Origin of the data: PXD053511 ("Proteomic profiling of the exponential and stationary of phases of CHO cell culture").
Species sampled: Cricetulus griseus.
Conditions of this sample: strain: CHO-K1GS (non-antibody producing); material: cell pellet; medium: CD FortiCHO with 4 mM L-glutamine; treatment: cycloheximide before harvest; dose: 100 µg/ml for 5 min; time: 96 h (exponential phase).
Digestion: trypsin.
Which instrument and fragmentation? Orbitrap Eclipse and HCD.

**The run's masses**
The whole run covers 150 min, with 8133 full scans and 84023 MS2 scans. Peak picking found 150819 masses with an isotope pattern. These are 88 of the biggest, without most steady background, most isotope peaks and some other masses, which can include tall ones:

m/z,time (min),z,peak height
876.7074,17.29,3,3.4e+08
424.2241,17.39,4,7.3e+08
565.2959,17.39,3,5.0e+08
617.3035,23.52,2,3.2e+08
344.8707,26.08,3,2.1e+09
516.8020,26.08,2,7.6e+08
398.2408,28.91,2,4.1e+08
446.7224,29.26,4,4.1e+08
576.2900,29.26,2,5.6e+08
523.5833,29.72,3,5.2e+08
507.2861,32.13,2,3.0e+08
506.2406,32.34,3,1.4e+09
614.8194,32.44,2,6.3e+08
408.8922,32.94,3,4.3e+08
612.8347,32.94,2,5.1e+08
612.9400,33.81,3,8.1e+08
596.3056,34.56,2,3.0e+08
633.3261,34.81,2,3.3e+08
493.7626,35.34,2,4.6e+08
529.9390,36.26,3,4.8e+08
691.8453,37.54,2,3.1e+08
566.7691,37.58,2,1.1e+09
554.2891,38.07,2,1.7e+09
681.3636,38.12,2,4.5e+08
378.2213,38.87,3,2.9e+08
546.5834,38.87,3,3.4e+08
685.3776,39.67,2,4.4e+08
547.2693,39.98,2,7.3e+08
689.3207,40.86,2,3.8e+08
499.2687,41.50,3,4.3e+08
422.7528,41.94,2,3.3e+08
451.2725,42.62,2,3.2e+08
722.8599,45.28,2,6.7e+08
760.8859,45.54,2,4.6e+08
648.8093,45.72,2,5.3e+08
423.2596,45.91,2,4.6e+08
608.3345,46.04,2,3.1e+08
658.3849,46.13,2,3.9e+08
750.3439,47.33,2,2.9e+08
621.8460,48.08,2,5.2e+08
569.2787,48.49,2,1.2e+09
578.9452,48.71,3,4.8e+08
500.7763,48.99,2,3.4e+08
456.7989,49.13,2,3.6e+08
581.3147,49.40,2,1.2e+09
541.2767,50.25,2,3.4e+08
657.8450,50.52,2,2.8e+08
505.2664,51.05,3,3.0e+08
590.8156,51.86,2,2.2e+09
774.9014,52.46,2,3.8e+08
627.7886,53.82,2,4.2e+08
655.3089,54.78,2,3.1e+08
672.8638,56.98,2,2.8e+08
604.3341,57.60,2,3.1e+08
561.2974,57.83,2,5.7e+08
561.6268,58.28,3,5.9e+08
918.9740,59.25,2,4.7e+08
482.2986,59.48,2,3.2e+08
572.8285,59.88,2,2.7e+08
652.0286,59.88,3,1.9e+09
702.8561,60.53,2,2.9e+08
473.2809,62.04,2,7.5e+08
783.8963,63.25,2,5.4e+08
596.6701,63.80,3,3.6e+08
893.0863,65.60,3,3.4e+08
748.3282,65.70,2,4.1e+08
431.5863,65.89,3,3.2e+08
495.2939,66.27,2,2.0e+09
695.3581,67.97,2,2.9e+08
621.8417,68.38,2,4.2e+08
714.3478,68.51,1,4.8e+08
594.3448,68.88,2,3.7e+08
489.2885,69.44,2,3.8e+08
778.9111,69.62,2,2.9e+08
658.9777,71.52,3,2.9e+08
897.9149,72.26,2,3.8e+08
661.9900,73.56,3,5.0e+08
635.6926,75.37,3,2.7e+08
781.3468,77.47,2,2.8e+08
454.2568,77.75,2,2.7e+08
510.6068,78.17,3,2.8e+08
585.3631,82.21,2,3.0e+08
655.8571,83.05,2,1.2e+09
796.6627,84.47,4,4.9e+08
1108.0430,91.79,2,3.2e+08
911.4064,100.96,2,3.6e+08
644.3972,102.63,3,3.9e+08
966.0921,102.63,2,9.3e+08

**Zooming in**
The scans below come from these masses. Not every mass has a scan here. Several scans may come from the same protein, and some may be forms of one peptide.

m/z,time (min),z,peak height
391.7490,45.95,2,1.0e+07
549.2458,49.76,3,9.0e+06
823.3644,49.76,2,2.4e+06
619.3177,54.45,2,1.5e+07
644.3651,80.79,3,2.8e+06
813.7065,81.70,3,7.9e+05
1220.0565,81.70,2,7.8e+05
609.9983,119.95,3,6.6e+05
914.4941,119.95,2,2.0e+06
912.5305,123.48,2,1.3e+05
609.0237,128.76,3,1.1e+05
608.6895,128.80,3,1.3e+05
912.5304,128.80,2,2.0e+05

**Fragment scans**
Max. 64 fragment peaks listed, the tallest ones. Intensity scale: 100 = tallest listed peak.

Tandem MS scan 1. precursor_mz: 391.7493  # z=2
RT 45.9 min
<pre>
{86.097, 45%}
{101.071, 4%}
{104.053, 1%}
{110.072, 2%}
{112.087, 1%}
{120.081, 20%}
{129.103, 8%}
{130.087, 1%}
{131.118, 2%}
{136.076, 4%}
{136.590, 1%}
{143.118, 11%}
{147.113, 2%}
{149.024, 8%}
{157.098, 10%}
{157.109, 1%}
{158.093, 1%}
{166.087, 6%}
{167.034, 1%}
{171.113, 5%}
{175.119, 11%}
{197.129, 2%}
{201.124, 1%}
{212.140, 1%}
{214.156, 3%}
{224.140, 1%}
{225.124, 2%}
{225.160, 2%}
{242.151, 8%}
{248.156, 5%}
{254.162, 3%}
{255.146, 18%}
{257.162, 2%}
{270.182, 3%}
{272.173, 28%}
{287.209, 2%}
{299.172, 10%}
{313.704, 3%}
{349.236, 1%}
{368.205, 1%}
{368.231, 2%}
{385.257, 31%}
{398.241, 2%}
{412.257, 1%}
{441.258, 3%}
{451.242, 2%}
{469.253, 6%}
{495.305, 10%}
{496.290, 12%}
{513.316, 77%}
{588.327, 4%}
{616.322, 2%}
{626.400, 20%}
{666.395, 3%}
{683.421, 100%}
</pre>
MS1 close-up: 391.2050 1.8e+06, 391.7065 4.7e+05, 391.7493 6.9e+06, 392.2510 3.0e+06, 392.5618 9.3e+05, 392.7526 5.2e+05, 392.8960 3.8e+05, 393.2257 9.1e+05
Possible sequences:
1. VGIQIPR (99%)
Interpreted peaks:
86.097 → imm. L/I
101.071 → imm. Q
112.087 → imm. R-NH3
129.103 → a2
143.118 → internal GI-CO
157.098 → b2
157.109 → y1-H2O
158.093 → y1-NH3
171.113 → internal GI
175.119 → y1
214.156 → internal IQ-CO
242.151 → internal IQ
254.162 → y2-H2O
255.146 → y2-NH3
257.162 → y4^2+
270.182 → b3
272.173 → y2
299.172 → internal GIQ
313.704 → y5^2+
368.231 → y3-NH3
385.257 → y3
398.241 → b4
412.257 → internal GIQI
495.305 → y4-H2O
496.290 → y4-NH3
513.316 → y4
626.400 → y5
666.395 → y6-NH3
683.421 → y6

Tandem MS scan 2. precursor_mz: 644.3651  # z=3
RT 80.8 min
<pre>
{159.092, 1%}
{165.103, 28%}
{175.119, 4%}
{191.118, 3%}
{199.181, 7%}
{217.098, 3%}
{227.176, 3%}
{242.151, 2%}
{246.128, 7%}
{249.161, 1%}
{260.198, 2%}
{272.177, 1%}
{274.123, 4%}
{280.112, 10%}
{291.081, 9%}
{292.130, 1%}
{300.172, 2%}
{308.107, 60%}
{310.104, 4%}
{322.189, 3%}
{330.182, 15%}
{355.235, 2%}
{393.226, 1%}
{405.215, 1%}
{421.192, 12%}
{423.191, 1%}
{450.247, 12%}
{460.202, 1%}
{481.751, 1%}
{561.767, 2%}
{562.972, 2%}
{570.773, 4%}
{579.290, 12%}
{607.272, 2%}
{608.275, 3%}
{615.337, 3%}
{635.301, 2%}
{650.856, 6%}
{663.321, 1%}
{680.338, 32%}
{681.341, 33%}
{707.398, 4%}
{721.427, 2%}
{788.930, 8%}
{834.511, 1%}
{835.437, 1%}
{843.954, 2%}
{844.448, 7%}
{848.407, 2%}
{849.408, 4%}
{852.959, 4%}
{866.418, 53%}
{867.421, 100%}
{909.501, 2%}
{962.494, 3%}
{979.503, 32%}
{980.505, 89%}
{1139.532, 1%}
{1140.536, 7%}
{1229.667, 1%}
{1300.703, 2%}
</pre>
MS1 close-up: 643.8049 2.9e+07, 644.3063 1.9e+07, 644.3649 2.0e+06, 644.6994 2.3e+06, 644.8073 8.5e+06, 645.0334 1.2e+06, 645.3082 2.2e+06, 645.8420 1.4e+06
Possible sequences:
1. ILQYIASGNHLFSQVLK (90%)
Interpreted peaks:
199.181 → a2
227.176 → b2
260.198 → y2
355.235 → b3
615.337 → y11^2+
650.856 → y12^2+
707.398 → y13^2+
721.427 → y6
788.930 → y14^2+
834.511 → y7
843.954 → y15-H2O^2+
844.448 → y15-NH3^2+
852.959 → y15^2+
909.501 → y16^2+
1229.667 → y11
1300.703 → y12
Looks chimeric with: FC[Carbamidomethyl]IWTEGAFR (2+, m/z 643.80): y1 175.119, b2 308.107, y2 322.189, y3 393.226, b3 421.192, y4 450.247, y5 579.290, b4 607.272, y6 680.338, y7 866.418, y8 979.503, y9 1139.532

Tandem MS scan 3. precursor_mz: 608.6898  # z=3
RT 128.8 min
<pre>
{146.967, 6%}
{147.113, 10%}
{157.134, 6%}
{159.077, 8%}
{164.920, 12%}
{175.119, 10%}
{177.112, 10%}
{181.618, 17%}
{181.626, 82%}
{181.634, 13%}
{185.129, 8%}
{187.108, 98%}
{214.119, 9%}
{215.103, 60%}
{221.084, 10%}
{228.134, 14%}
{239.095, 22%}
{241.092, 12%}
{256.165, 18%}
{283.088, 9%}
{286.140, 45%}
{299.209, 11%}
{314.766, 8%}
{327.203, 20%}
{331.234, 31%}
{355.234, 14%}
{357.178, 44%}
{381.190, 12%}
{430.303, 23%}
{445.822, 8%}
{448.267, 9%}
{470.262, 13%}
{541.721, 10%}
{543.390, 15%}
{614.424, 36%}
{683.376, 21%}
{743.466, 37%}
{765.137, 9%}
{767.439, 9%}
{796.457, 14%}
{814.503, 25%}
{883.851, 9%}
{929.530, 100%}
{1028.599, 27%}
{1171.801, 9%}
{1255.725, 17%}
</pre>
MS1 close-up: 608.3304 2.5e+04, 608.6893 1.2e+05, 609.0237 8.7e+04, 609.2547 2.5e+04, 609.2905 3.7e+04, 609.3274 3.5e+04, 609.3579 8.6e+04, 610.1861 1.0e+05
Possible sequences:
1. DVAAIVGGLVDAEALVALK (99%)
Interpreted peaks:
147.113 → y1
157.134 → internal AI-CO
185.129 → internal AI
187.108 → a2
214.119 → internal VGG
215.103 → b2
228.134 → internal GGL
256.165 → internal AAI
286.140 → b3
327.203 → internal IVGG
331.234 → y3
355.234 → internal VAAI
357.178 → b4
430.303 → y4
470.262 → b5
543.390 → y5
614.424 → y6
683.376 → b8
743.466 → y7
796.457 → b9
814.503 → y8
929.530 → y9
1028.599 → y10
1255.725 → y13

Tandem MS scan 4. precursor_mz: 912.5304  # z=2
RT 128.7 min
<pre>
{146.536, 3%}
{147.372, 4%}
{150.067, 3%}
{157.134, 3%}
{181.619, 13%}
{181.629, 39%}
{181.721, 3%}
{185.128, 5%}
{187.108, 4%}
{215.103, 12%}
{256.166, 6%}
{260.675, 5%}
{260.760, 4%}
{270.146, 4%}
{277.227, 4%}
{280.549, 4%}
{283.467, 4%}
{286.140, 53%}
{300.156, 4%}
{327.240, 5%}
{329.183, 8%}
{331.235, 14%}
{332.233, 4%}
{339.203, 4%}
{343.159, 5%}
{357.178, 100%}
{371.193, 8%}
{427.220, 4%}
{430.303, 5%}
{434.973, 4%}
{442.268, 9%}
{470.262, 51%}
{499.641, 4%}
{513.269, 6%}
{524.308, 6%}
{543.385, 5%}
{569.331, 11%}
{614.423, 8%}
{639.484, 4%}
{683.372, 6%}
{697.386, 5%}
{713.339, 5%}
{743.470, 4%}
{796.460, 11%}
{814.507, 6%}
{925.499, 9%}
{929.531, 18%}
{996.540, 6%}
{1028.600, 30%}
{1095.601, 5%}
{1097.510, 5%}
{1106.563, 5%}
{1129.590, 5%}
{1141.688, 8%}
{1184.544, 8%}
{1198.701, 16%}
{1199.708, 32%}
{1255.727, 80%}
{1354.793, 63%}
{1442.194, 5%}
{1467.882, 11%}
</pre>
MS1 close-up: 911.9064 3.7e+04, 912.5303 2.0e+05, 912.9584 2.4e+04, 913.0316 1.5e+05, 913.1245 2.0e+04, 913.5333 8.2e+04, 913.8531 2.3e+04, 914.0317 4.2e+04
The same neutral mass as scan 3, at another charge and at about the same time. The peaks in common include that scan's y4, y5, y6, y7, y8, y9, y10 and y13.
Possible sequences:
1. DVAAIVGGLVDAEALVALK (99%)
Interpreted peaks:
157.134 → internal AI-CO
185.128 → internal AI
187.108 → a2
215.103 → b2
256.166 → internal AAI
286.140 → b3
329.183 → a4
331.235 → y3
357.178 → b4
430.303 → y4
442.268 → a5
470.262 → b5
543.385 → y5
569.331 → b6
614.423 → y6
683.372 → b8
743.470 → y7
796.460 → b9
814.507 → y8
929.531 → y9
1028.600 → y10
1141.688 → y11
1198.701 → y12
1255.727 → y13
1354.793 → y14
1467.882 → y15

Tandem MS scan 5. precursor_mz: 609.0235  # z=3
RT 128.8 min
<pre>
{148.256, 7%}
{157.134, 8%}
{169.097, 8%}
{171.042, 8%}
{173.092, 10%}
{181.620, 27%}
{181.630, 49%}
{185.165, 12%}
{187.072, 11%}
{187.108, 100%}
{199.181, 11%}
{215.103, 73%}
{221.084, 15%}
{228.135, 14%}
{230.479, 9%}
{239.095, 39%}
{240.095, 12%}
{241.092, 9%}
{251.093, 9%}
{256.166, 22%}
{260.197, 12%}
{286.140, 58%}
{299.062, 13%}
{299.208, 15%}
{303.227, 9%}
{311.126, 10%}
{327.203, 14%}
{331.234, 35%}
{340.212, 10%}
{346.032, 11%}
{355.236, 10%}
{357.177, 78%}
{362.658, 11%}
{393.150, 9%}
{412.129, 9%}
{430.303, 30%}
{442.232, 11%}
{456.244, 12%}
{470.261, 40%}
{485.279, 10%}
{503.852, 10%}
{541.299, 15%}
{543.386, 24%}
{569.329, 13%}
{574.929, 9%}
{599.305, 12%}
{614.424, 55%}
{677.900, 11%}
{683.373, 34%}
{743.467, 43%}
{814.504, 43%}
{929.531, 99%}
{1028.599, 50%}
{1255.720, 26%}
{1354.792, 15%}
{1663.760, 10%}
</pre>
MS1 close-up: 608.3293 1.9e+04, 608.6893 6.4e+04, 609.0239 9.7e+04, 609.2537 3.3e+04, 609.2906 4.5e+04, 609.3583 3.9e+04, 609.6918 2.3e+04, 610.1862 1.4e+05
Possible sequences:
1. DVAAIVGGLVDAEALVALK via the M+1 peak (99%)
Interpreted peaks:
187.072 → internal DA
187.108 → a2
215.103 → b2
228.135 → internal GGL
256.166 → internal AAI
260.197 → y2
286.140 → b3
327.203 → internal IVGG
331.234 → y3
355.236 → internal VAAI
357.177 → b4
430.303 → y4
470.261 → b5
543.386 → y5
569.329 → b6
614.424 → y6
677.900 → y14^2+
683.373 → b8
743.467 → y7
814.504 → y8
929.531 → y9
1028.599 → y10
1255.720 → y13
1354.792 → y14

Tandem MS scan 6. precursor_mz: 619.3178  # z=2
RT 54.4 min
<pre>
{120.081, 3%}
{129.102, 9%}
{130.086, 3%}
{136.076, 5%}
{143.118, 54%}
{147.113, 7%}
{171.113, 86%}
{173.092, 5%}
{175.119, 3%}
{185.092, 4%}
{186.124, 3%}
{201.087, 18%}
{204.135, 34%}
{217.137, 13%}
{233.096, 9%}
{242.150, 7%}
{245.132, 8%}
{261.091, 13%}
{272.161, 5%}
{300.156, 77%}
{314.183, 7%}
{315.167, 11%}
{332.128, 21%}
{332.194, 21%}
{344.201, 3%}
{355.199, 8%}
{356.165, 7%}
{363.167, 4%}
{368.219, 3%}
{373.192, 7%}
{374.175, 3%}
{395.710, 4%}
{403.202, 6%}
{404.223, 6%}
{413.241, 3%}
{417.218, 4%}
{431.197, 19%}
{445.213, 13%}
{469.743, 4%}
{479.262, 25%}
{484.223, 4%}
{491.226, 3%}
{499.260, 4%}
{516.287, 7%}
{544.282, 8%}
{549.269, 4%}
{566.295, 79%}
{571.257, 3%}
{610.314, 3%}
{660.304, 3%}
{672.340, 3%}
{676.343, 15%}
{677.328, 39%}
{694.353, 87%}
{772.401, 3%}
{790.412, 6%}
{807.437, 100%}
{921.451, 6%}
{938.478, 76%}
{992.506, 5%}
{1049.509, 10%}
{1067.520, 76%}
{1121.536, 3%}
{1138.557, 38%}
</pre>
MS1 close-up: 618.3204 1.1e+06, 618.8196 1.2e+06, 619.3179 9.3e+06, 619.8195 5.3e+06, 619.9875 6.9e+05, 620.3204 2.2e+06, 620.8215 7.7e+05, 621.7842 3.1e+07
Possible sequences:
1. VAEMLQSFQGK (99%)
Interpreted peaks:
120.081 → imm. F
129.102 → y1-H2O
130.086 → y1-NH3
143.118 → a2
147.113 → y1
171.113 → b2
173.092 → internal AE-CO
186.124 → y2-H2O
201.087 → internal AE
204.135 → y2
217.137 → internal ML-CO
233.096 → internal EM-CO
242.150 → internal LQ
245.132 → internal ML
261.091 → internal EM
272.161 → a3
300.156 → b3
314.183 → y3-H2O
315.167 → y3-NH3
332.128 → internal AEM
332.194 → y3
356.165 → internal EML-H2O
363.167 → internal QSF
373.192 → internal MLQ
374.175 → internal EML
395.710 → y7-NH3^2+
403.202 → a4
404.223 → y7^2+
431.197 → b4
445.213 → internal AEML
469.743 → y8^2+
479.262 → y4
491.226 → internal QSFQ
516.287 → a5
544.282 → b5
549.269 → y5-NH3
566.295 → y5
610.314 → precursor-H2O^2+
672.340 → b6
676.343 → y6-H2O
677.328 → y6-NH3
694.353 → y6
790.412 → y7-NH3
807.437 → y7
921.451 → y8-NH3
938.478 → y8
1049.509 → y9-H2O
1067.520 → y9
1121.536 → y10-NH3
1138.557 → y10

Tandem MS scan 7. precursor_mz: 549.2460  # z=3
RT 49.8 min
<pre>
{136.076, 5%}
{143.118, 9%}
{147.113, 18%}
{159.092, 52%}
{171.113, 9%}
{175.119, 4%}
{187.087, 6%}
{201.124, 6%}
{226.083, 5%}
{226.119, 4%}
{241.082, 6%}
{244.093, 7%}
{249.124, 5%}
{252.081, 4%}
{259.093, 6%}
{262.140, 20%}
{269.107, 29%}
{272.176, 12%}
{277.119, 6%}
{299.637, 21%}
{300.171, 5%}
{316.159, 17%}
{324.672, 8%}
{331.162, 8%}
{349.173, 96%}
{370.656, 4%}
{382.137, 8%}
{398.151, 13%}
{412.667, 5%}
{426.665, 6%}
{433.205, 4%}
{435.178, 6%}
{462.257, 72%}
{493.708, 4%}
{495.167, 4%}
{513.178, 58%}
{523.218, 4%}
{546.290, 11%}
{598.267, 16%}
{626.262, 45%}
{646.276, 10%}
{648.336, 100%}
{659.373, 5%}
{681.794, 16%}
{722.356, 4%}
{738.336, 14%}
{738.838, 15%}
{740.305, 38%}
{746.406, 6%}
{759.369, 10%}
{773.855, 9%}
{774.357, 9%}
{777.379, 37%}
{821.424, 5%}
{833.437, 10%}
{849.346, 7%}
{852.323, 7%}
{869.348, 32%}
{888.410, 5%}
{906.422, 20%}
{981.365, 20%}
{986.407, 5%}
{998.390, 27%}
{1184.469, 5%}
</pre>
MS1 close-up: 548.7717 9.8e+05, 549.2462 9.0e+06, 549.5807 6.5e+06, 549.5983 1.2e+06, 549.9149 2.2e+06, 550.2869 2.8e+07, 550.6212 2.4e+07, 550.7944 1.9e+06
Possible sequences:
1. MHEDINEEWISDK (99%)
Interpreted peaks:
147.113 → y1
159.092 → imm. W
201.124 → internal IS
226.083 → internal NE-H2O
241.082 → internal EE-H2O
244.093 → internal NE
259.093 → internal EE
262.140 → y2
269.107 → b2
272.176 → internal WI-CO
300.171 → internal WI
316.159 → y5-NH3^2+
324.672 → y5^2+
331.162 → y3-H2O
349.173 → y3
370.656 → b6^2+
382.137 → internal HED
398.151 → b3
426.665 → b7-NH3^2+
435.178 → b7^2+
462.257 → y4
495.167 → b4-H2O
513.178 → b4
598.267 → a5
626.262 → b5
648.336 → y5
740.305 → b6
759.369 → y6-H2O
777.379 → y6
852.323 → b7-NH3
869.348 → b7
888.410 → y7-H2O
906.422 → y7
981.365 → b8-NH3
998.390 → b8
1184.469 → b9

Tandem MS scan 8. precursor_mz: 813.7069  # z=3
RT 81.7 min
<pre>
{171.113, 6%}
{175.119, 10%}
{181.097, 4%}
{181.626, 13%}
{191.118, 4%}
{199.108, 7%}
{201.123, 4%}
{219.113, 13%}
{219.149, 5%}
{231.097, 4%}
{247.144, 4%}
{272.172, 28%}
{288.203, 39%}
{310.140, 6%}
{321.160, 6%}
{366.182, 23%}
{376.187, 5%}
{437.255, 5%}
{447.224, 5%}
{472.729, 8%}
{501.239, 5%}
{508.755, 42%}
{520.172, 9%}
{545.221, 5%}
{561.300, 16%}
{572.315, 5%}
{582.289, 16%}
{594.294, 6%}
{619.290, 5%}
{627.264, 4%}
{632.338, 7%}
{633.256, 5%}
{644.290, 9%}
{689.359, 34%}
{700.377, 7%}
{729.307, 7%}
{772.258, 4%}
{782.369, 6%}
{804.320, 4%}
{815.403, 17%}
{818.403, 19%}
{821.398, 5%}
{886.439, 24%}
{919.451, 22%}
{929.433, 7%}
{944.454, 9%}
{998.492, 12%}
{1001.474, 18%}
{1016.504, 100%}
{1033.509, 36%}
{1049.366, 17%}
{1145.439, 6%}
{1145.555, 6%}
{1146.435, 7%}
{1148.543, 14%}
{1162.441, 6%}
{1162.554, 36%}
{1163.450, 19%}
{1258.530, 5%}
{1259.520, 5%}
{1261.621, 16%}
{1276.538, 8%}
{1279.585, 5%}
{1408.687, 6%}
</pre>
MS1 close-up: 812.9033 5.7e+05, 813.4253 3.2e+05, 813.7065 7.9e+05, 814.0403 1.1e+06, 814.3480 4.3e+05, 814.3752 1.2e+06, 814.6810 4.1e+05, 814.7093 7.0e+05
Possible sequences:
1. VDSDNLC[Carbamidomethyl]TEEIFPTEGAGTDLR (99%)
Interpreted peaks:
171.113 → internal PT-CO
175.119 → y1
181.097 → internal PT-H2O
199.108 → internal PT
231.097 → internal TE
288.203 → y2
508.755 → y10^2+
520.172 → internal C[Carbamidomethyl]TEE
561.300 → y5
582.289 → y11^2+
627.264 → b6-NH3
632.338 → y6
644.290 → b6
689.359 → y7
804.320 → b7
818.403 → y8
919.451 → y9
998.492 → y10-H2O
1016.504 → y10
1145.439 → b10-H2O
1145.555 → y11-H2O
1146.435 → b10-NH3
1163.450 → b10
1258.530 → b11-H2O
1259.520 → b11-NH3
1276.538 → b11
Looks chimeric with: FAFVEFADQNSVPR (2+, m/z 813.90): b2 219.113, y2 272.172, b3 366.182, y5 572.315, b5 594.294, y6 700.377, y7 815.403, y8 886.439, y9 1033.509, y10 1162.554, y11 1261.621, y12 1408.687

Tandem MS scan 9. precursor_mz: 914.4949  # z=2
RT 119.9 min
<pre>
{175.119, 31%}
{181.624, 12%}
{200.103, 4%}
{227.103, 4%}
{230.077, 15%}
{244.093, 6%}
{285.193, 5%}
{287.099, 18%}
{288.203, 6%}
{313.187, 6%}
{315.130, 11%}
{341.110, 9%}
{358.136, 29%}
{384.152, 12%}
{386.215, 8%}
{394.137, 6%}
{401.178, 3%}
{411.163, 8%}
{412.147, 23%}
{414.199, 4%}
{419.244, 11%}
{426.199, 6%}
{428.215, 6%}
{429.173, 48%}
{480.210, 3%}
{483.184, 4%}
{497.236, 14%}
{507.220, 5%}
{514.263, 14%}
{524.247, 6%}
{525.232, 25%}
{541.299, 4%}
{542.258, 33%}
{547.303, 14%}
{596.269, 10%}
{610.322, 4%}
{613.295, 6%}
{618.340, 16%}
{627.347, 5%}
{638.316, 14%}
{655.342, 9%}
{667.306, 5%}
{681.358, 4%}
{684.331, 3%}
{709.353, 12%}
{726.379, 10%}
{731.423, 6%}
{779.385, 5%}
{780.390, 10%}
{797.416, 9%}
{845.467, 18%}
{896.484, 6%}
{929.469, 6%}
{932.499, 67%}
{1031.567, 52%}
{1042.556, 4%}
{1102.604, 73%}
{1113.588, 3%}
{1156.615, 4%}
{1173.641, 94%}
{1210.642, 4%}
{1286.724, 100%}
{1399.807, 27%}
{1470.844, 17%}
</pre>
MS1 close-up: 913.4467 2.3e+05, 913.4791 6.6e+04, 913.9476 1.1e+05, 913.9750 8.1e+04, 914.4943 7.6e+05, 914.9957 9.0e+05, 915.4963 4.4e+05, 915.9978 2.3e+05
Possible sequences:
1. NDGAAILAAVSNIAQMIR (99%)
Interpreted peaks:
175.119 → y1
200.103 → internal AQ
230.077 → b2
244.093 → internal DGA
287.099 → b3
288.203 → y2
313.187 → internal IAQ
315.130 → internal DGAA
341.110 → b4-NH3
358.136 → b4
401.178 → a5
411.163 → b5-H2O
412.147 → b5-NH3
419.244 → y3
429.173 → b5
514.263 → a6
524.247 → b6-H2O
525.232 → b6-NH3
542.258 → b6
547.303 → y4
618.340 → y5
627.347 → a7
638.316 → b7-NH3
655.342 → b7
709.353 → b8-NH3
726.379 → b8
731.423 → y6
780.390 → b9-NH3
797.416 → b9
845.467 → y7
896.484 → b10
932.499 → y8
1031.567 → y9
1102.604 → y10
1156.615 → y11-NH3
1173.641 → y11
1210.642 → b13
1286.724 → y12
1399.807 → y13
1470.844 → y14

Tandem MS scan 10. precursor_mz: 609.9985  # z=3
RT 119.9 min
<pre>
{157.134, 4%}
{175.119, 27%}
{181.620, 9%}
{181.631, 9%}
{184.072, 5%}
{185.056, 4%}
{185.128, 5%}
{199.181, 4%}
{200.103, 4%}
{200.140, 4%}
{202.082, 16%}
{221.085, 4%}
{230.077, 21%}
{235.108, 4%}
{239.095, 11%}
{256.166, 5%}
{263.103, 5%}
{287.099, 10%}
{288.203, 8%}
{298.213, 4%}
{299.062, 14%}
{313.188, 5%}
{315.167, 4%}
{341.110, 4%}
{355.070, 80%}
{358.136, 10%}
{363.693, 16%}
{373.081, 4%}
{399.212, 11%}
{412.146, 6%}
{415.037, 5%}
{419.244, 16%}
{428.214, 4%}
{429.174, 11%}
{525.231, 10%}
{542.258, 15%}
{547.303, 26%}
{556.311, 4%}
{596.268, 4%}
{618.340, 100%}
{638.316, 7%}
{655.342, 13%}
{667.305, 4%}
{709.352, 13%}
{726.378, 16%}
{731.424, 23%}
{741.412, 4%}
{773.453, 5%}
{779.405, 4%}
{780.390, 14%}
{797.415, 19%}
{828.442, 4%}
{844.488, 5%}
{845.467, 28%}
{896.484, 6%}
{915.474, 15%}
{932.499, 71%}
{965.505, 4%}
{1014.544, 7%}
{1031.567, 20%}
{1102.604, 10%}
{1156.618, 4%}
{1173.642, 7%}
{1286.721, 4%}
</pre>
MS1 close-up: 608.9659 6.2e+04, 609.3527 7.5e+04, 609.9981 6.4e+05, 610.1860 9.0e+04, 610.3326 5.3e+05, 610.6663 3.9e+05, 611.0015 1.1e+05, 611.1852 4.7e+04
The same neutral mass as scan 9, at another charge and at about the same time. Recurring here: that scan's y5, y6, y7, y8, y9, y10, y11 and y12.
Possible sequences:
1. NDGAAILAAVSNIAQMIR (99%)
Interpreted peaks:
157.134 → internal AI-CO
175.119 → y1
185.128 → internal AI
200.103 → internal AQ
202.082 → a2
230.077 → b2
256.166 → internal AAI
287.099 → b3
288.203 → y2
298.213 → internal AIL
313.188 → internal IAQ
315.167 → internal SNI
341.110 → b4-NH3
358.136 → b4
412.146 → b5-NH3
419.244 → y3
429.174 → b5
525.231 → b6-NH3
542.258 → b6
547.303 → y4
618.340 → y5
638.316 → b7-NH3
655.342 → b7
709.352 → b8-NH3
726.378 → b8
731.424 → y6
779.405 → b9-H2O
780.390 → b9-NH3
797.415 → b9
828.442 → y7-NH3
845.467 → y7
896.484 → b10
915.474 → y8-NH3
932.499 → y8
965.505 → b11-H2O
1014.544 → y9-NH3
1031.567 → y9
1102.604 → y10
1156.618 → y11-NH3
1173.642 → y11
1286.721 → y12

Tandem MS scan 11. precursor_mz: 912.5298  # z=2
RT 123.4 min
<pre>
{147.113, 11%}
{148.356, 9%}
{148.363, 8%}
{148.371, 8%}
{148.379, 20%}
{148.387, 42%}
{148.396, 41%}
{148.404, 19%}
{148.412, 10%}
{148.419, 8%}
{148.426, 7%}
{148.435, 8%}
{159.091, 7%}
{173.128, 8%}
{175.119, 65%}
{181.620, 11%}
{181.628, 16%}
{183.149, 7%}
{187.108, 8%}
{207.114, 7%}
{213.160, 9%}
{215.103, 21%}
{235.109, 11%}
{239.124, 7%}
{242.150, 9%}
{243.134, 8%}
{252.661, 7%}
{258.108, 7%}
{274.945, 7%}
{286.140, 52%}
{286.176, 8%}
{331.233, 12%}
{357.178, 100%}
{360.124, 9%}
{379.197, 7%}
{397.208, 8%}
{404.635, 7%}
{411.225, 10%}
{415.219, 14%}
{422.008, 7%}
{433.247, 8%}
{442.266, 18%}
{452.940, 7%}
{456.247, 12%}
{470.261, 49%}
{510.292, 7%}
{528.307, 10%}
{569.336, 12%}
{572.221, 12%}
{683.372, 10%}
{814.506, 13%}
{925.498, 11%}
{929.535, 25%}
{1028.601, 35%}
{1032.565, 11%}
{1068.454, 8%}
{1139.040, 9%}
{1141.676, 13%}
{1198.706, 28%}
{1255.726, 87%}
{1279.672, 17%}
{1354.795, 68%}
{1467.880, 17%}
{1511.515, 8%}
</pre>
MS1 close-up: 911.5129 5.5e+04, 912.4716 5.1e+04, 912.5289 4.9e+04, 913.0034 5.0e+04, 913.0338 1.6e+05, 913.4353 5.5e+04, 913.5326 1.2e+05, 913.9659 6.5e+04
The same precursor as scan 4, but 5 min earlier. The peaks in common include scan 4's y8, y9, y10, y11, y12, y13, y14 and y15.
Possible sequences:
1. DVAAIVGGLVDAEALVALK (99%)
Interpreted peaks:
147.113 → y1
187.108 → a2
213.160 → internal IV
215.103 → b2
242.150 → internal VAA
286.140 → b3
331.233 → y3
357.178 → b4
442.266 → a5
470.261 → b5
569.336 → b6
683.372 → b8
814.506 → y8
929.535 → y9
1028.601 → y10
1141.676 → y11
1198.706 → y12
1255.726 → y13
1354.795 → y14
1467.880 → y15

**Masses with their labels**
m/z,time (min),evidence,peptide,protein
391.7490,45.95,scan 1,VGIQIPR,Ndufs1
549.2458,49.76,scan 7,MHEDINEEWISDK,Ndufs1
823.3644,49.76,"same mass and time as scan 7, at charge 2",MHEDINEEWISDK,Ndufs1
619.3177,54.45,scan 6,VAEMLQSFQGK,Ndufs1
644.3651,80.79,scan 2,ILQYIASGNHLFSQVLK,Ndufs1
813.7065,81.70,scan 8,VDSDNLC[Carbamidomethyl]TEEIFPTEGAGTDLR,Ndufs1
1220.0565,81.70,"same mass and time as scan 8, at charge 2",VDSDNLC[Carbamidomethyl]TEEIFPTEGAGTDLR,Ndufs1
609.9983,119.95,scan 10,NDGAAILAAVSNIAQMIR,Ndufs1
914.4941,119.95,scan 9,NDGAAILAAVSNIAQMIR,Ndufs1
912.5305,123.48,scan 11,DVAAIVGGLVDAEALVALK,Ndufs1
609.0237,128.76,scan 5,DVAAIVGGLVDAEALVALK via the M+1 peak,Ndufs1
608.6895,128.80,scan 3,DVAAIVGGLVDAEALVALK,Ndufs1
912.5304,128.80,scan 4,DVAAIVGGLVDAEALVALK,Ndufs1

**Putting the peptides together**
- Scans 1, 2, 3, 4, 5, 6, 7, 8, 9, 10 and 11: 7 peptides of NADH-ubiquinone oxidoreductase 75 kDa subunit, mitochondrial (Ndufs1, G3HDL7). These scans cover residues 56-62, 277-289, 326-355, 361-382, 451-467 and 484-501 of its 727 residues.